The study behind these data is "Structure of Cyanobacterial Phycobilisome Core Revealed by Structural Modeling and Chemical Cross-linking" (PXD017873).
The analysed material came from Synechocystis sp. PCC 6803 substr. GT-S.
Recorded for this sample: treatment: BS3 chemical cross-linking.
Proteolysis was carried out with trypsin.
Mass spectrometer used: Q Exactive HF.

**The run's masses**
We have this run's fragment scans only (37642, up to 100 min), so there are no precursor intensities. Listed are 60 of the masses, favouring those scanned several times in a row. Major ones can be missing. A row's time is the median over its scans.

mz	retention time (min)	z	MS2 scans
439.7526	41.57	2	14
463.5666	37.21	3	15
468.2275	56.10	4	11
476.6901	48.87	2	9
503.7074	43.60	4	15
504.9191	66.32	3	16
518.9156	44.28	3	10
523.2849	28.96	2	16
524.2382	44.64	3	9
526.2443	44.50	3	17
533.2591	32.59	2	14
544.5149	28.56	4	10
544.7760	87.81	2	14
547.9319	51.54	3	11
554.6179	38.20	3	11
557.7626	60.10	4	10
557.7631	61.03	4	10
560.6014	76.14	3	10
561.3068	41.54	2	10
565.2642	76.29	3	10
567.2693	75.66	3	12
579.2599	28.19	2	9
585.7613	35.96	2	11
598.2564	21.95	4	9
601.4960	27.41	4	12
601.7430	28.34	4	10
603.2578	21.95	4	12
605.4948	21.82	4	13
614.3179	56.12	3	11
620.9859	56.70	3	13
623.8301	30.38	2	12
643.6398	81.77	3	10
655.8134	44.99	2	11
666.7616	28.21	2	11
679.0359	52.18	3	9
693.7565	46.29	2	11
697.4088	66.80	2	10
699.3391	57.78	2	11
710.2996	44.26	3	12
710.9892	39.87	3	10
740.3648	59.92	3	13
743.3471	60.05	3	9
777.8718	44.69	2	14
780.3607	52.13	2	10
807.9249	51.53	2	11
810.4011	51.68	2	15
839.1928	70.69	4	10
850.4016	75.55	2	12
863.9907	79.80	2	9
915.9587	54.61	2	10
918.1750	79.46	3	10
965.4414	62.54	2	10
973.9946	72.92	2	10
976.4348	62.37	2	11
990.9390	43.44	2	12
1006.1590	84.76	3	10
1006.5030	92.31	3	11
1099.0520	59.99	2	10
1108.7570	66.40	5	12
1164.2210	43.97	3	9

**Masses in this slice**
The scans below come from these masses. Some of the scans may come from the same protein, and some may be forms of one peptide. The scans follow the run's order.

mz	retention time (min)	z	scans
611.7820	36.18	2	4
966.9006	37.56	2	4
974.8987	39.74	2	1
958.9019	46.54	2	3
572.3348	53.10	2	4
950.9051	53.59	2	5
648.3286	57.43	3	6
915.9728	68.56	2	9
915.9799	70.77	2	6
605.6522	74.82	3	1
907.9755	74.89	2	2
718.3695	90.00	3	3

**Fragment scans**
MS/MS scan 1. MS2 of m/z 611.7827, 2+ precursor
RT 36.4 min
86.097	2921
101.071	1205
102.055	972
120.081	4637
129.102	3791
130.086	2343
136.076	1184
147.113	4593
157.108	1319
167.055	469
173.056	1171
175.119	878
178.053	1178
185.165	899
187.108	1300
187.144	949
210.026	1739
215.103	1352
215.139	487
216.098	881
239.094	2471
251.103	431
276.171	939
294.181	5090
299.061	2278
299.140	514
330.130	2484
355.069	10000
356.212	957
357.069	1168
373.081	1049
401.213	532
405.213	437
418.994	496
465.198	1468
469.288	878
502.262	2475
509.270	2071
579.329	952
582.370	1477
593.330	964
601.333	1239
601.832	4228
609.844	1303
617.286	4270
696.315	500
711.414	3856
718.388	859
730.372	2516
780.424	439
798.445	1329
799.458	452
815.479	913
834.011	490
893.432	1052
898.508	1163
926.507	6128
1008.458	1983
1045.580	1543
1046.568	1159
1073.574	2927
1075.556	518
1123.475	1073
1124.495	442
Leading candidate: VDDYIDTPER [high]
Marked peaks:
86.097	2921 <immonium L/I>
101.071	1205 <?>
102.055	972 <immonium E>
120.081	4637 <?>
129.102	3791 <?>
130.086	2343 <?>
136.076	1184 <immonium Y>
147.113	4593 <?>
157.108	1319 <y1-18>
167.055	469 <?>
173.056	1171 <?>
175.119	878 <y1>
178.053	1178 <?>
185.165	899 <?>
187.108	1300 <a2>
187.144	949 <?>
210.026	1739 <?>
215.103	1352 <b2>
215.139	487 <?>
216.098	881 <?>
239.094	2471 <?>
251.103	431 <?>
276.171	939 <?>
294.181	5090 <?>
299.061	2278 <?>
299.140	514 <?>
330.130	2484 <b3>
355.069	10000 <?>
356.212	957 <?>
357.069	1168 <?>
373.081	1049 <?>
401.213	532 <y3>
405.213	437 <?>
418.994	496 <?>
465.198	1468 <?>
469.288	878 <?>
502.262	2475 <y4>
509.270	2071 <?>
579.329	952 <?>
582.370	1477 <?>
593.330	964 <?>
601.333	1239 <?>
601.832	4228 <?>
609.844	1303 <?>
617.286	4270 <y5>
696.315	500 <?>
711.414	3856 <?>
718.388	859 <?>
730.372	2516 <y6>
780.424	439 <?>
798.445	1329 <?>
799.458	452 <?>
815.479	913 <?>
834.011	490 <?>
893.432	1052 <y7>
898.508	1163 <?>
926.507	6128 <?>
1008.458	1983 <y8>
1045.580	1543 <?>
1046.568	1159 <?>
1073.574	2927 <?>
1075.556	518 <?>
1123.475	1073 <y9>
1124.495	442 <?>

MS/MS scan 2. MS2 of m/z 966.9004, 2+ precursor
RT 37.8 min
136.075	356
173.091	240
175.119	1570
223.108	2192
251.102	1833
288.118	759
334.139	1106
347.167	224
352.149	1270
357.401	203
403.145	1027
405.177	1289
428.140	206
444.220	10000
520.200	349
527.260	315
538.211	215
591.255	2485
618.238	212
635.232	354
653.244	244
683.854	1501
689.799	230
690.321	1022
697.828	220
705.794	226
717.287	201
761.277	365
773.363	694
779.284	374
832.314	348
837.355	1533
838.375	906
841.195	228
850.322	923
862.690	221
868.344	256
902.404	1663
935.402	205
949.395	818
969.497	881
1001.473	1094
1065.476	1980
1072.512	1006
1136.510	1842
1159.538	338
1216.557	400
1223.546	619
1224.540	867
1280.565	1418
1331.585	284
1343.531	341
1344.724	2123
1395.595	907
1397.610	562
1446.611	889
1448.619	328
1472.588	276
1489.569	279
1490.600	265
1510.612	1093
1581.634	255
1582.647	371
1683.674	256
Leading candidate: SYTADDGSAVEM(ox)VM(ox)PGDR [high]
Marked peaks:
136.075	356 <immonium Y>
173.091	240 <internal-TA>
175.119	1570 <y1>
223.108	2192 <a2>
251.102	1833 <b2>
288.118	759 <internal-TAD>
334.139	1106 <b3-18>
347.167	224 <y3>
352.149	1270 <b3>
357.401	203 <?>
403.145	1027 <internal-TADD>
405.177	1289 <b4-18>
428.140	206 <?>
444.220	10000 <y4>
520.200	349 <b5-18>
527.260	315 <y5-64>
538.211	215 <b5>
591.255	2485 <y5>
618.238	212 <?>
635.232	354 <b6-18>
653.244	244 <b6>
683.854	1501 <?>
689.799	230 <?>
690.321	1022 <y6>
697.828	220 <?>
705.794	226 <?>
717.287	201 <?>
761.277	365 <?>
773.363	694 <y7-64>
779.284	374 <b8-18>
832.314	348 <?>
837.355	1533 <y7>
838.375	906 <?>
841.195	228 <?>
850.322	923 <b9-18>
862.690	221 <?>
868.344	256 <b9>
902.404	1663 <y8-64>
935.402	205 <?>
949.395	818 <b10-18>
969.497	881 <?>
1001.473	1094 <y9-64>
1065.476	1980 <y9>
1072.512	1006 <y10-64>
1136.510	1842 <y10>
1159.538	338 <y11-64>
1216.557	400 <y12-64>
1223.546	619 <y11>
1224.540	867 <y11 M+1>
1280.565	1418 <y12>
1331.585	284 <y13-64>
1343.531	341 <?>
1344.724	2123 <?>
1395.595	907 <y13>
1397.610	562 <?>
1446.611	889 <y14-64>
1448.619	328 <?>
1472.588	276 <?>
1489.569	279 <b14>
1490.600	265 <?>
1510.612	1093 <y14>
1581.634	255 <y15>
1582.647	371 <y15 M+1>
1683.674	256 <?>

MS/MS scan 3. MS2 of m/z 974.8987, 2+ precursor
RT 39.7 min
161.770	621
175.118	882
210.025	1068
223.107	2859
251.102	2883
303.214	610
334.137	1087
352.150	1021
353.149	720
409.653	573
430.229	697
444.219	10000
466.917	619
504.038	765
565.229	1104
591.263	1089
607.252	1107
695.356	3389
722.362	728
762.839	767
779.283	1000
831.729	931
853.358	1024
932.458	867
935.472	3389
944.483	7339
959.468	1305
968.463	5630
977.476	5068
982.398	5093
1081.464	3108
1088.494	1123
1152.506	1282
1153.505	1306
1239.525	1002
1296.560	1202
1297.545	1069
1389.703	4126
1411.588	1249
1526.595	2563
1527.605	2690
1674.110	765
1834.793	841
Against scan 2, the neutral mass is about 16.00 Da heavier. Recurring here: scan 2's b2, b3, y1 and y4. Moved by the same mass: scan 2's y5 to 607.25, y7 to 853.36, y9 to 1081.46, y10 to 1152.51, y11 to 1239.53.
Leading candidate: SYTADDGSAVEM(ox)VM(diox)PGDR [fairly high]
Marked peaks:
161.770	621 <?>
175.118	882 <y1>
210.025	1068 <?>
223.107	2859 <a2>
251.102	2883 <b2>
303.214	610 <?>
334.137	1087 <b3-18>
352.150	1021 <b3>
353.149	720 <?>
409.653	573 <?>
430.229	697 <?>
444.219	10000 <y4>
466.917	619 <?>
504.038	765 <?>
565.229	1104 <?>
591.263	1089 <?>
607.252	1107 <y5>
695.356	3389 <?>
722.362	728 <?>
762.839	767 <?>
779.283	1000 <b8-18>
831.729	931 <?>
853.358	1024 <y7>
932.458	867 <?>
935.472	3389 <?>
944.483	7339 <?>
959.468	1305 <?>
968.463	5630 <?>
977.476	5068 <?>
982.398	5093 <y8>
1081.464	3108 <y9>
1088.494	1123 <?>
1152.506	1282 <y10>
1153.505	1306 <y10 M+1>
1239.525	1002 <y11>
1296.560	1202 <y12>
1297.545	1069 <?>
1389.703	4126 <?>
1411.588	1249 <y13>
1526.595	2563 <y14>
1527.605	2690 <y14 M+1>
1674.110	765 <?>
1834.793	841 <?>

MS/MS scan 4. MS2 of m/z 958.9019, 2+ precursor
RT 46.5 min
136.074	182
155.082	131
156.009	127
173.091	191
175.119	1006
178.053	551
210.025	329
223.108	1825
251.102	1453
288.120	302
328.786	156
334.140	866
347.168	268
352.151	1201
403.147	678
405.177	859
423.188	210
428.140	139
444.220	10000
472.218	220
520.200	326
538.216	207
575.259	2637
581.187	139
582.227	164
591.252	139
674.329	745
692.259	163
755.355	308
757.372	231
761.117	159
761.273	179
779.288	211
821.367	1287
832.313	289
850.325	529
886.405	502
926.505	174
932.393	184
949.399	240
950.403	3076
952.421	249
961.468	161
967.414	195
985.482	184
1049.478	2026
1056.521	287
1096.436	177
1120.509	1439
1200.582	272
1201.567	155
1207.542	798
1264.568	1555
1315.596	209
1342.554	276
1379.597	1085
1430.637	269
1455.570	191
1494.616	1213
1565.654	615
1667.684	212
Against scan 2, this peptide measures about 16.00 Da lighter. Recurring here: scan 2's b2, b3, b5, y1, y3 and y4. Shifted by that mass: that scan's y5 to 575.26, y6 to 674.33, y7 to 821.37, y9 to 1049.48, y10 to 1120.51.
Leading candidate: SYTADDGSAVEM(ox)VMPGDR [high]
Marked peaks:
136.074	182 <immonium Y>
155.082	131 <internal-PG>
156.009	127 <?>
173.091	191 <internal-TA>
175.119	1006 <y1>
178.053	551 <?>
210.025	329 <?>
223.108	1825 <a2>
251.102	1453 <b2>
288.120	302 <internal-TAD>
328.786	156 <?>
334.140	866 <b3-18>
347.168	268 <y3>
352.151	1201 <b3>
403.147	678 <internal-TADD>
405.177	859 <b4-18>
423.188	210 <b4>
428.140	139 <?>
444.220	10000 <y4>
472.218	220 <?>
520.200	326 <b5-18>
538.216	207 <b5>
575.259	2637 <y5>
581.187	139 <?>
582.227	164 <?>
591.252	139 <?>
674.329	745 <y6>
692.259	163 <b7-18>
755.355	308 <?>
757.372	231 <?>
761.117	159 <?>
761.273	179 <?>
779.288	211 <b8-18>
821.367	1287 <y7>
832.313	289 <?>
850.325	529 <b9-18>
886.405	502 <y8-64>
926.505	174 <?>
932.393	184 <y8-18>
949.399	240 <b10-18>
950.403	3076 <y8>
952.421	249 <?>
961.468	161 <?>
967.414	195 <b10>
985.482	184 <y9-64>
1049.478	2026 <y9>
1056.521	287 <y10-64>
1096.436	177 <b11>
1120.509	1439 <y10>
1200.582	272 <?>
1201.567	155 <?>
1207.542	798 <y11>
1264.568	1555 <y12>
1315.596	209 <y13-64>
1342.554	276 <b13>
1379.597	1085 <y13>
1430.637	269 <?>
1455.570	191 <b14-18>
1494.616	1213 <y14>
1565.654	615 <y15>
1667.684	212 <?>

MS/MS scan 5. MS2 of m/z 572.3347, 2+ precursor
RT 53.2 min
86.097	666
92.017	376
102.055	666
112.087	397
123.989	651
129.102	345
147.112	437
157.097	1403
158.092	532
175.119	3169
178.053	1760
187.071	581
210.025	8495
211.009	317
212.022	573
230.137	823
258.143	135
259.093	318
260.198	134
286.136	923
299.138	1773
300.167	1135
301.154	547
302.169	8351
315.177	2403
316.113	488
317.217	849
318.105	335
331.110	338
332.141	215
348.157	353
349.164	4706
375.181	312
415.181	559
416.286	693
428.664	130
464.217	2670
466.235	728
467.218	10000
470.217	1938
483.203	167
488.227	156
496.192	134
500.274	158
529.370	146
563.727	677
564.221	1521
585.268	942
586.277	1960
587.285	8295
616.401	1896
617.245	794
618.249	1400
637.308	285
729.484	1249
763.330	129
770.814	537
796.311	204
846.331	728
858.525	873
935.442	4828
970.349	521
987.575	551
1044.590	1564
Leading candidate: VGEEISIVGIK [fairly high]
Marked peaks:
86.097	666 <immonium L/I>
92.017	376 <?>
102.055	666 <immonium E>
112.087	397 <?>
123.989	651 <?>
129.102	345 <a2>
147.112	437 <y1>
157.097	1403 <b2>
158.092	532 <?>
175.119	3169 <?>
178.053	1760 <?>
187.071	581 <?>
210.025	8495 <?>
211.009	317 <?>
212.022	573 <?>
230.137	823 <?>
258.143	135 <a3>
259.093	318 <?>
260.198	134 <y2>
286.136	923 <b3>
299.138	1773 <?>
300.167	1135 <?>
301.154	547 <?>
302.169	8351 <?>
315.177	2403 <?>
316.113	488 <?>
317.217	849 <y3>
318.105	335 <?>
331.110	338 <?>
332.141	215 <?>
348.157	353 <?>
349.164	4706 <?>
375.181	312 <?>
415.181	559 <b4>
416.286	693 <y4>
428.664	130 <?>
464.217	2670 <?>
466.235	728 <?>
467.218	10000 <?>
470.217	1938 <?>
483.203	167 <?>
488.227	156 <?>
496.192	134 <?>
500.274	158 <?>
529.370	146 <y5>
563.727	677 <?>
564.221	1521 <?>
585.268	942 <?>
586.277	1960 <?>
587.285	8295 <?>
616.401	1896 <y6>
617.245	794 <?>
618.249	1400 <?>
637.308	285 <?>
729.484	1249 <y7>
763.330	129 <?>
770.814	537 <?>
796.311	204 <?>
846.331	728 <?>
858.525	873 <y8>
935.442	4828 <?>
970.349	521 <?>
987.575	551 <y9>
1044.590	1564 <y10>

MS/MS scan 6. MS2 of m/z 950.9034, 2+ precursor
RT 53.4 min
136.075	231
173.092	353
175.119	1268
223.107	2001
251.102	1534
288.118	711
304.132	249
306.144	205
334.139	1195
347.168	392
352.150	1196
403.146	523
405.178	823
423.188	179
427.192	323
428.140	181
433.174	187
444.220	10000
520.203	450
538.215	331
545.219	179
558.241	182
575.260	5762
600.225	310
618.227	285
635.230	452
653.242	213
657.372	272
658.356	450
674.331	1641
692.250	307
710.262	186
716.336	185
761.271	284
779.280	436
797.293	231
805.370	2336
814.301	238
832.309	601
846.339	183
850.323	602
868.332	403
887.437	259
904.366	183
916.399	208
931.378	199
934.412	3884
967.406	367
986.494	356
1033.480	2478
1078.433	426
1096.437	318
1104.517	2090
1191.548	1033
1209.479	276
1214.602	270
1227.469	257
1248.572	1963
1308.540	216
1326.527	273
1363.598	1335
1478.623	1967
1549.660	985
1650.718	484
Relative to scan 4, the neutral mass is about 16.00 Da lighter. Recurring here: that scan's b5, b10, b11, y1, y3, y4, y5 and y6. Shifted by that mass: that scan's y7 to 805.37, y8 to 934.41, y9 to 1033.48, y10 to 1104.52, y11 to 1191.55.
Leading candidate: SYTADDGSAVEMVMPGDR [high]
Marked peaks:
136.075	231 <immonium Y>
173.092	353 <internal-TA>
175.119	1268 <y1>
223.107	2001 <a2>
251.102	1534 <b2>
288.118	711 <internal-TAD>
304.132	249 <?>
306.144	205 <?>
334.139	1195 <b3-18>
347.168	392 <y3>
352.150	1196 <b3>
403.146	523 <internal-TADD>
405.178	823 <b4-18>
423.188	179 <b4>
427.192	323 <y4-17>
428.140	181 <?>
433.174	187 <?>
444.220	10000 <y4>
520.203	450 <b5-18>
538.215	331 <b5>
545.219	179 <?>
558.241	182 <?>
575.260	5762 <y5>
600.225	310 <?>
618.227	285 <?>
635.230	452 <b6-18>
653.242	213 <b6>
657.372	272 <?>
658.356	450 <?>
674.331	1641 <y6>
692.250	307 <b7-18>
710.262	186 <b7>
716.336	185 <?>
761.271	284 <?>
779.280	436 <b8-18>
797.293	231 <b8>
805.370	2336 <y7>
814.301	238 <?>
832.309	601 <?>
846.339	183 <?>
850.323	602 <b9-18>
868.332	403 <b9>
887.437	259 <?>
904.366	183 <?>
916.399	208 <y8-18>
931.378	199 <?>
934.412	3884 <y8>
967.406	367 <b10>
986.494	356 <?>
1033.480	2478 <y9>
1078.433	426 <b11-18>
1096.437	318 <b11>
1104.517	2090 <y10>
1191.548	1033 <y11>
1209.479	276 <b12-18>
1214.602	270 <?>
1227.469	257 <?>
1248.572	1963 <y12>
1308.540	216 <b13-18>
1326.527	273 <?>
1363.598	1335 <y13>
1478.623	1967 <y14>
1549.660	985 <y15>
1650.718	484 <y16>

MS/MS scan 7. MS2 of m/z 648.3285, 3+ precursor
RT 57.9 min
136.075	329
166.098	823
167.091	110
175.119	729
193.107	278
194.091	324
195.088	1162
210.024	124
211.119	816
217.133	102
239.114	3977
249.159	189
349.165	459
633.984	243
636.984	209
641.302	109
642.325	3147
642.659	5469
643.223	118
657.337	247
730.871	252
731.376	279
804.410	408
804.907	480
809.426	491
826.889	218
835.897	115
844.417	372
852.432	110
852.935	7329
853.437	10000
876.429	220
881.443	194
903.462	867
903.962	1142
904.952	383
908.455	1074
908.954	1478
Leading candidate: HTPFFANYRPQFYVR [high]
Marked peaks:
136.075	329 <immonium Y>
166.098	823 <?>
167.091	110 <?>
175.119	729 <y1>
193.107	278 <?>
194.091	324 <?>
195.088	1162 <?>
210.024	124 <?>
211.119	816 <a2>
217.133	102 <?>
239.114	3977 <b2>
249.159	189 <?>
349.165	459 <?>
633.984	243 <?>
636.984	209 <?>
641.302	109 <?>
642.325	3147 <parent-18^3+>
642.659	5469 <parent-17^3+>
643.223	118 <?>
657.337	247 <y10^2+>
730.871	252 <y11^2+>
731.376	279 <y11^2+ M+1>
804.410	408 <y12^2+>
804.907	480 <y12^2+ M+1>
809.426	491 <y6>
826.889	218 <b13-17^2+>
835.897	115 <?>
844.417	372 <y13-17^2+>
852.432	110 <?>
852.935	7329 <y13^2+>
853.437	10000 <y13^2+ M+1>
876.429	220 <b14-17^2+>
881.443	194 <?>
903.462	867 <y14^2+>
903.962	1142 <y14^2+ M+1>
904.952	383 <?>
908.455	1074 <?>
908.954	1478 <?>

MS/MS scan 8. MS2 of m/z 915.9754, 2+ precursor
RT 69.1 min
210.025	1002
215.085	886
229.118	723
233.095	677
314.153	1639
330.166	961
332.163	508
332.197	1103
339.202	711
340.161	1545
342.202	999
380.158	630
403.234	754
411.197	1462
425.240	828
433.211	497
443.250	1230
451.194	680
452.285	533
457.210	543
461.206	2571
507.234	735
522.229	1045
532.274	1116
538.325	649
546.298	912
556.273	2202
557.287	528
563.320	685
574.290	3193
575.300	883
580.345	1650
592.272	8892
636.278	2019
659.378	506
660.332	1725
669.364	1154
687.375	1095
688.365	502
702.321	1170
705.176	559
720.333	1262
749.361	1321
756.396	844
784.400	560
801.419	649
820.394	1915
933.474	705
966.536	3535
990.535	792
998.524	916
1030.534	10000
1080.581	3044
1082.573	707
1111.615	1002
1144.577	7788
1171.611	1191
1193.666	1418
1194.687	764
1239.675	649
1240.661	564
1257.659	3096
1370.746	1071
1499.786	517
Leading candidate: MTVELINPIAIEQGM(ox)R [high]
Marked peaks:
210.025	1002 <?>
215.085	886 <b2-18>
229.118	723 <internal-VE>
233.095	677 <b2>
314.153	1639 <b3-18>
330.166	961 <internal-TVE>
332.163	508 <b3>
332.197	1103 <?>
339.202	711 <?>
340.161	1545 <?>
342.202	999 <internal-VEL>
380.158	630 <?>
403.234	754 <?>
411.197	1462 <?>
425.240	828 <?>
433.211	497 <a4>
443.250	1230 <internal-TVEL>
451.194	680 <?>
452.285	533 <?>
457.210	543 <?>
461.206	2571 <b4>
507.234	735 <y4>
522.229	1045 <?>
532.274	1116 <?>
538.325	649 <?>
546.298	912 <a5>
556.273	2202 <?>
557.287	528 <?>
563.320	685 <?>
574.290	3193 <b5>
575.300	883 <?>
580.345	1650 <?>
592.272	8892 <?>
636.278	2019 <y5>
659.378	506 <a6>
660.332	1725 <?>
669.364	1154 <b6-18>
687.375	1095 <b6>
688.365	502 <?>
702.321	1170 <?>
705.176	559 <?>
720.333	1262 <?>
749.361	1321 <y6>
756.396	844 <y7-64>
784.400	560 <?>
801.419	649 <b7>
820.394	1915 <y7>
933.474	705 <y8>
966.536	3535 <y9-64>
990.535	792 <?>
998.524	916 <?>
1030.534	10000 <y9>
1080.581	3044 <y10-64>
1082.573	707 <?>
1111.615	1002 <?>
1144.577	7788 <y10>
1171.611	1191 <?>
1193.666	1418 <y11-64>
1194.687	764 <?>
1239.675	649 <?>
1240.661	564 <?>
1257.659	3096 <y11>
1370.746	1071 <y12>
1499.786	517 <y13>

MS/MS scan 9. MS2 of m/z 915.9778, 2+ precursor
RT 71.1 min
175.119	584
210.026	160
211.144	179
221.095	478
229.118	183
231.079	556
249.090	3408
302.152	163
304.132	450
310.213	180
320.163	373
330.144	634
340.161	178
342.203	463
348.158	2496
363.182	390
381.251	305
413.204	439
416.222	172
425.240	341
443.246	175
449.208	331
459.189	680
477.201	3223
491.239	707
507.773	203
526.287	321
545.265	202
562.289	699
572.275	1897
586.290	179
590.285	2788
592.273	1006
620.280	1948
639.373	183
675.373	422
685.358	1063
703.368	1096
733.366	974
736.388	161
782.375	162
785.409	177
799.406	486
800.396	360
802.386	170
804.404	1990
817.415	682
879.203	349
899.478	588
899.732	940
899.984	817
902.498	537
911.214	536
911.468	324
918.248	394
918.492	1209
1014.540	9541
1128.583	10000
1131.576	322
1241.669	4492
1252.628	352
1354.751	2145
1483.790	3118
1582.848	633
Leading candidate: M(ox)TVELINPIAIEQGMR [high]
Marked peaks:
175.119	584 <y1>
210.026	160 <?>
211.144	179 <internal-PI>
221.095	478 <a2>
229.118	183 <internal-VE>
231.079	556 <b2-18>
249.090	3408 <b2>
302.152	163 <?>
304.132	450 <?>
310.213	180 <?>
320.163	373 <a3>
330.144	634 <b3-18>
340.161	178 <?>
342.203	463 <internal-VEL>
348.158	2496 <b3>
363.182	390 <y3>
381.251	305 <?>
413.204	439 <b4-64>
416.222	172 <?>
425.240	341 <?>
443.246	175 <?>
449.208	331 <a4>
459.189	680 <b4-18>
477.201	3223 <b4>
491.239	707 <y4>
507.773	203 <y9^2+>
526.287	321 <b5-64>
545.265	202 <?>
562.289	699 <a5>
572.275	1897 <b5-18>
586.290	179 <?>
590.285	2788 <b5>
592.273	1006 <?>
620.280	1948 <y5>
639.373	183 <b6-64>
675.373	422 <a6>
685.358	1063 <b6-18>
703.368	1096 <b6>
733.366	974 <y6>
736.388	161 <?>
782.375	162 <?>
785.409	177 <?>
799.406	486 <b7-18>
800.396	360 <?>
802.386	170 <?>
804.404	1990 <y7>
817.415	682 <b7>
879.203	349 <?>
899.478	588 <y8-18>
899.732	940 <?>
899.984	817 <?>
902.498	537 <?>
911.214	536 <?>
911.468	324 <?>
918.248	394 <?>
918.492	1209 <?>
1014.540	9541 <y9>
1128.583	10000 <y10>
1131.576	322 <?>
1241.669	4492 <y11>
1252.628	352 <?>
1354.751	2145 <y12>
1483.790	3118 <y13>
1582.848	633 <y14>

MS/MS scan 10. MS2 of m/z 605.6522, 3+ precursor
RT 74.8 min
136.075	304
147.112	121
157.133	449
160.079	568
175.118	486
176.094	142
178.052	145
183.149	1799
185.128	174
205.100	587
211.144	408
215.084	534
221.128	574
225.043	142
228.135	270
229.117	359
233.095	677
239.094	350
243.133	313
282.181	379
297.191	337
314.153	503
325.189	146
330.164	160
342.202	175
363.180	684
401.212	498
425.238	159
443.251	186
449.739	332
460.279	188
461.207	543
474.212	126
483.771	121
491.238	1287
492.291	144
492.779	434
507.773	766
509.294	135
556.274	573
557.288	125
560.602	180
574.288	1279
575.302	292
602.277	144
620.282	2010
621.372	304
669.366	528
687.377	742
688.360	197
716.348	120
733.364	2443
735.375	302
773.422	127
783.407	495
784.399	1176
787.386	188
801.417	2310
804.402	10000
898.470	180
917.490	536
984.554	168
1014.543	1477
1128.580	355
Compared with scan 8, this peptide measures about 16.00 Da lighter. The peaks in common include that scan's b2, b4, b5, b6 and b7. Moved by the same mass: scan 8's y4 to 491.24, y5 to 620.28, y6 to 733.36, y7 to 804.40, y8 to 917.49.
Leading candidate: MTVELINPIAIEQGMR [high]
Marked peaks:
136.075	304 <?>
147.112	121 <?>
157.133	449 <internal-IA-28>
160.079	568 <?>
175.118	486 <y1>
176.094	142 <?>
178.052	145 <?>
183.149	1799 <internal-PI-28>
185.128	174 <internal-IA>
205.100	587 <a2>
211.144	408 <internal-PI>
215.084	534 <b2-18>
221.128	574 <?>
225.043	142 <?>
228.135	270 <internal-IN>
229.117	359 <internal-VE>
233.095	677 <b2>
239.094	350 <?>
243.133	313 <internal-EL>
282.181	379 <internal-PIA>
297.191	337 <?>
314.153	503 <b3-18>
325.189	146 <internal-INP>
330.164	160 <internal-TVE>
342.202	175 <internal-VEL>
363.180	684 <y3>
401.212	498 <?>
425.238	159 <?>
443.251	186 <internal-TVEL>
449.739	332 <?>
460.279	188 <?>
461.207	543 <b4>
474.212	126 <y4-17>
483.771	121 <?>
491.238	1287 <y4>
492.291	144 <?>
492.779	434 <?>
507.773	766 <y9^2+>
509.294	135 <?>
556.274	573 <b5-18>
557.288	125 <?>
560.602	180 <?>
574.288	1279 <b5>
575.302	292 <?>
602.277	144 <y5-18>
620.282	2010 <y5>
621.372	304 <?>
669.366	528 <b6-18>
687.377	742 <b6>
688.360	197 <?>
716.348	120 <y6-17>
733.364	2443 <y6>
735.375	302 <?>
773.422	127 <a7>
783.407	495 <b7-18>
784.399	1176 <b7-17>
787.386	188 <y7-17>
801.417	2310 <b7>
804.402	10000 <y7>
898.470	180 <b8>
917.490	536 <y8>
984.554	168 <?>
1014.543	1477 <y9>
1128.580	355 <y10>

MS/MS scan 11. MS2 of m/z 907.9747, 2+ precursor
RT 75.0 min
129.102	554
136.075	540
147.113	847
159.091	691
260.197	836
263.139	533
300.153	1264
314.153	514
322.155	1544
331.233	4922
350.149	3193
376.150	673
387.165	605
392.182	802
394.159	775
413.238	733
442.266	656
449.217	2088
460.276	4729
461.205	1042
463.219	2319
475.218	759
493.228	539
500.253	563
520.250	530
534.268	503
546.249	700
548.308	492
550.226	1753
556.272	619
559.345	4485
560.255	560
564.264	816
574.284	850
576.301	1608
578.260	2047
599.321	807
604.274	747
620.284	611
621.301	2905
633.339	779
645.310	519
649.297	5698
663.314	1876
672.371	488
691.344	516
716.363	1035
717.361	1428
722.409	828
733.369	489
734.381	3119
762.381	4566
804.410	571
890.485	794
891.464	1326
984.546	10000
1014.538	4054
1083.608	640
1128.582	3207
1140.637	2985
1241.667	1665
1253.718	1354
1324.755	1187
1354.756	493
The same neutral mass as scan 10, at another charge and at about the same time. Recurring here: scan 10's b4, b5, y5, y6, y7, y9 and y10.
Leading candidate: MTVELINPIAIEQGMR [fairly high]
Marked peaks:
129.102	554 <?>
136.075	540 <?>
147.113	847 <?>
159.091	691 <?>
260.197	836 <?>
263.139	533 <?>
300.153	1264 <?>
314.153	514 <b3-18>
322.155	1544 <?>
331.233	4922 <?>
350.149	3193 <?>
376.150	673 <?>
387.165	605 <?>
392.182	802 <?>
394.159	775 <?>
413.238	733 <?>
442.266	656 <?>
449.217	2088 <?>
460.276	4729 <?>
461.205	1042 <b4>
463.219	2319 <?>
475.218	759 <?>
493.228	539 <?>
500.253	563 <?>
520.250	530 <?>
534.268	503 <?>
546.249	700 <?>
548.308	492 <?>
550.226	1753 <?>
556.272	619 <b5-18>
559.345	4485 <?>
560.255	560 <?>
564.264	816 <?>
574.284	850 <b5>
576.301	1608 <?>
578.260	2047 <?>
599.321	807 <?>
604.274	747 <?>
620.284	611 <y5>
621.301	2905 <?>
633.339	779 <?>
645.310	519 <?>
649.297	5698 <?>
663.314	1876 <?>
672.371	488 <?>
691.344	516 <?>
716.363	1035 <?>
717.361	1428 <?>
722.409	828 <?>
733.369	489 <y6>
734.381	3119 <?>
762.381	4566 <?>
804.410	571 <y7>
890.485	794 <?>
891.464	1326 <?>
984.546	10000 <?>
1014.538	4054 <y9>
1083.608	640 <?>
1128.582	3207 <y10>
1140.637	2985 <?>
1241.667	1665 <y11>
1253.718	1354 <?>
1324.755	1187 <?>
1354.756	493 <y12>

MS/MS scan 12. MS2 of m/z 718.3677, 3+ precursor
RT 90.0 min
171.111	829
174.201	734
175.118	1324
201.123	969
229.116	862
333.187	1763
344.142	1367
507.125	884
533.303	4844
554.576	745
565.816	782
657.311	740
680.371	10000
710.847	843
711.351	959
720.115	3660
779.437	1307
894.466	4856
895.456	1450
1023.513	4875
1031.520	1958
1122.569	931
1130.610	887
Leading candidate: EVDKPFLMAVEDVFSITGR [high]
Marked peaks:
171.111	829 <internal-AV>
174.201	734 <?>
175.118	1324 <y1>
201.123	969 <a2>
229.116	862 <b2>
333.187	1763 <y3>
344.142	1367 <b3>
507.125	884 <?>
533.303	4844 <y5>
554.576	745 <?>
565.816	782 <?>
657.311	740 <?>
680.371	10000 <y6>
710.847	843 <?>
711.351	959 <?>
720.115	3660 <?>
779.437	1307 <y7>
894.466	4856 <y8>
895.456	1450 <?>
1023.513	4875 <y9>
1031.520	1958 <b9>
1122.569	931 <y10>
1130.610	887 <?>

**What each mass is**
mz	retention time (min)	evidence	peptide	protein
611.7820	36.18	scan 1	VDDYIDTPER	tuf
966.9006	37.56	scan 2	SYTADDGSAVEM(ox)VM(ox)PGDR	tuf
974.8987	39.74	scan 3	SYTADDGSAVEM(ox)VM(diox)PGDR	tuf
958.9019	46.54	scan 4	SYTADDGSAVEM(ox)VMPGDR	tuf
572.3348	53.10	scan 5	VGEEISIVGIK	tuf
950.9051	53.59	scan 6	SYTADDGSAVEMVMPGDR	tuf
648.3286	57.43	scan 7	HTPFFANYRPQFYVR	tuf
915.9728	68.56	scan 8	MTVELINPIAIEQGM(ox)R	tuf
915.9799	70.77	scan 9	M(ox)TVELINPIAIEQGMR	tuf
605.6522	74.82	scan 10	MTVELINPIAIEQGMR	tuf
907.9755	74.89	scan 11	MTVELINPIAIEQGMR	tuf
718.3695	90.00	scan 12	EVDKPFLMAVEDVFSITGR	tuf

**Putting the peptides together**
- Scans 1, 2, 3, 4, 5, 6, 7, 8, 9, 10, 11 and 12: 6 peptides of Elongation factor Tu (tuf, P74227). These scans cover residues 196-224, 239-249, 320-334, 344-361 and 364-379 of its 399 residues.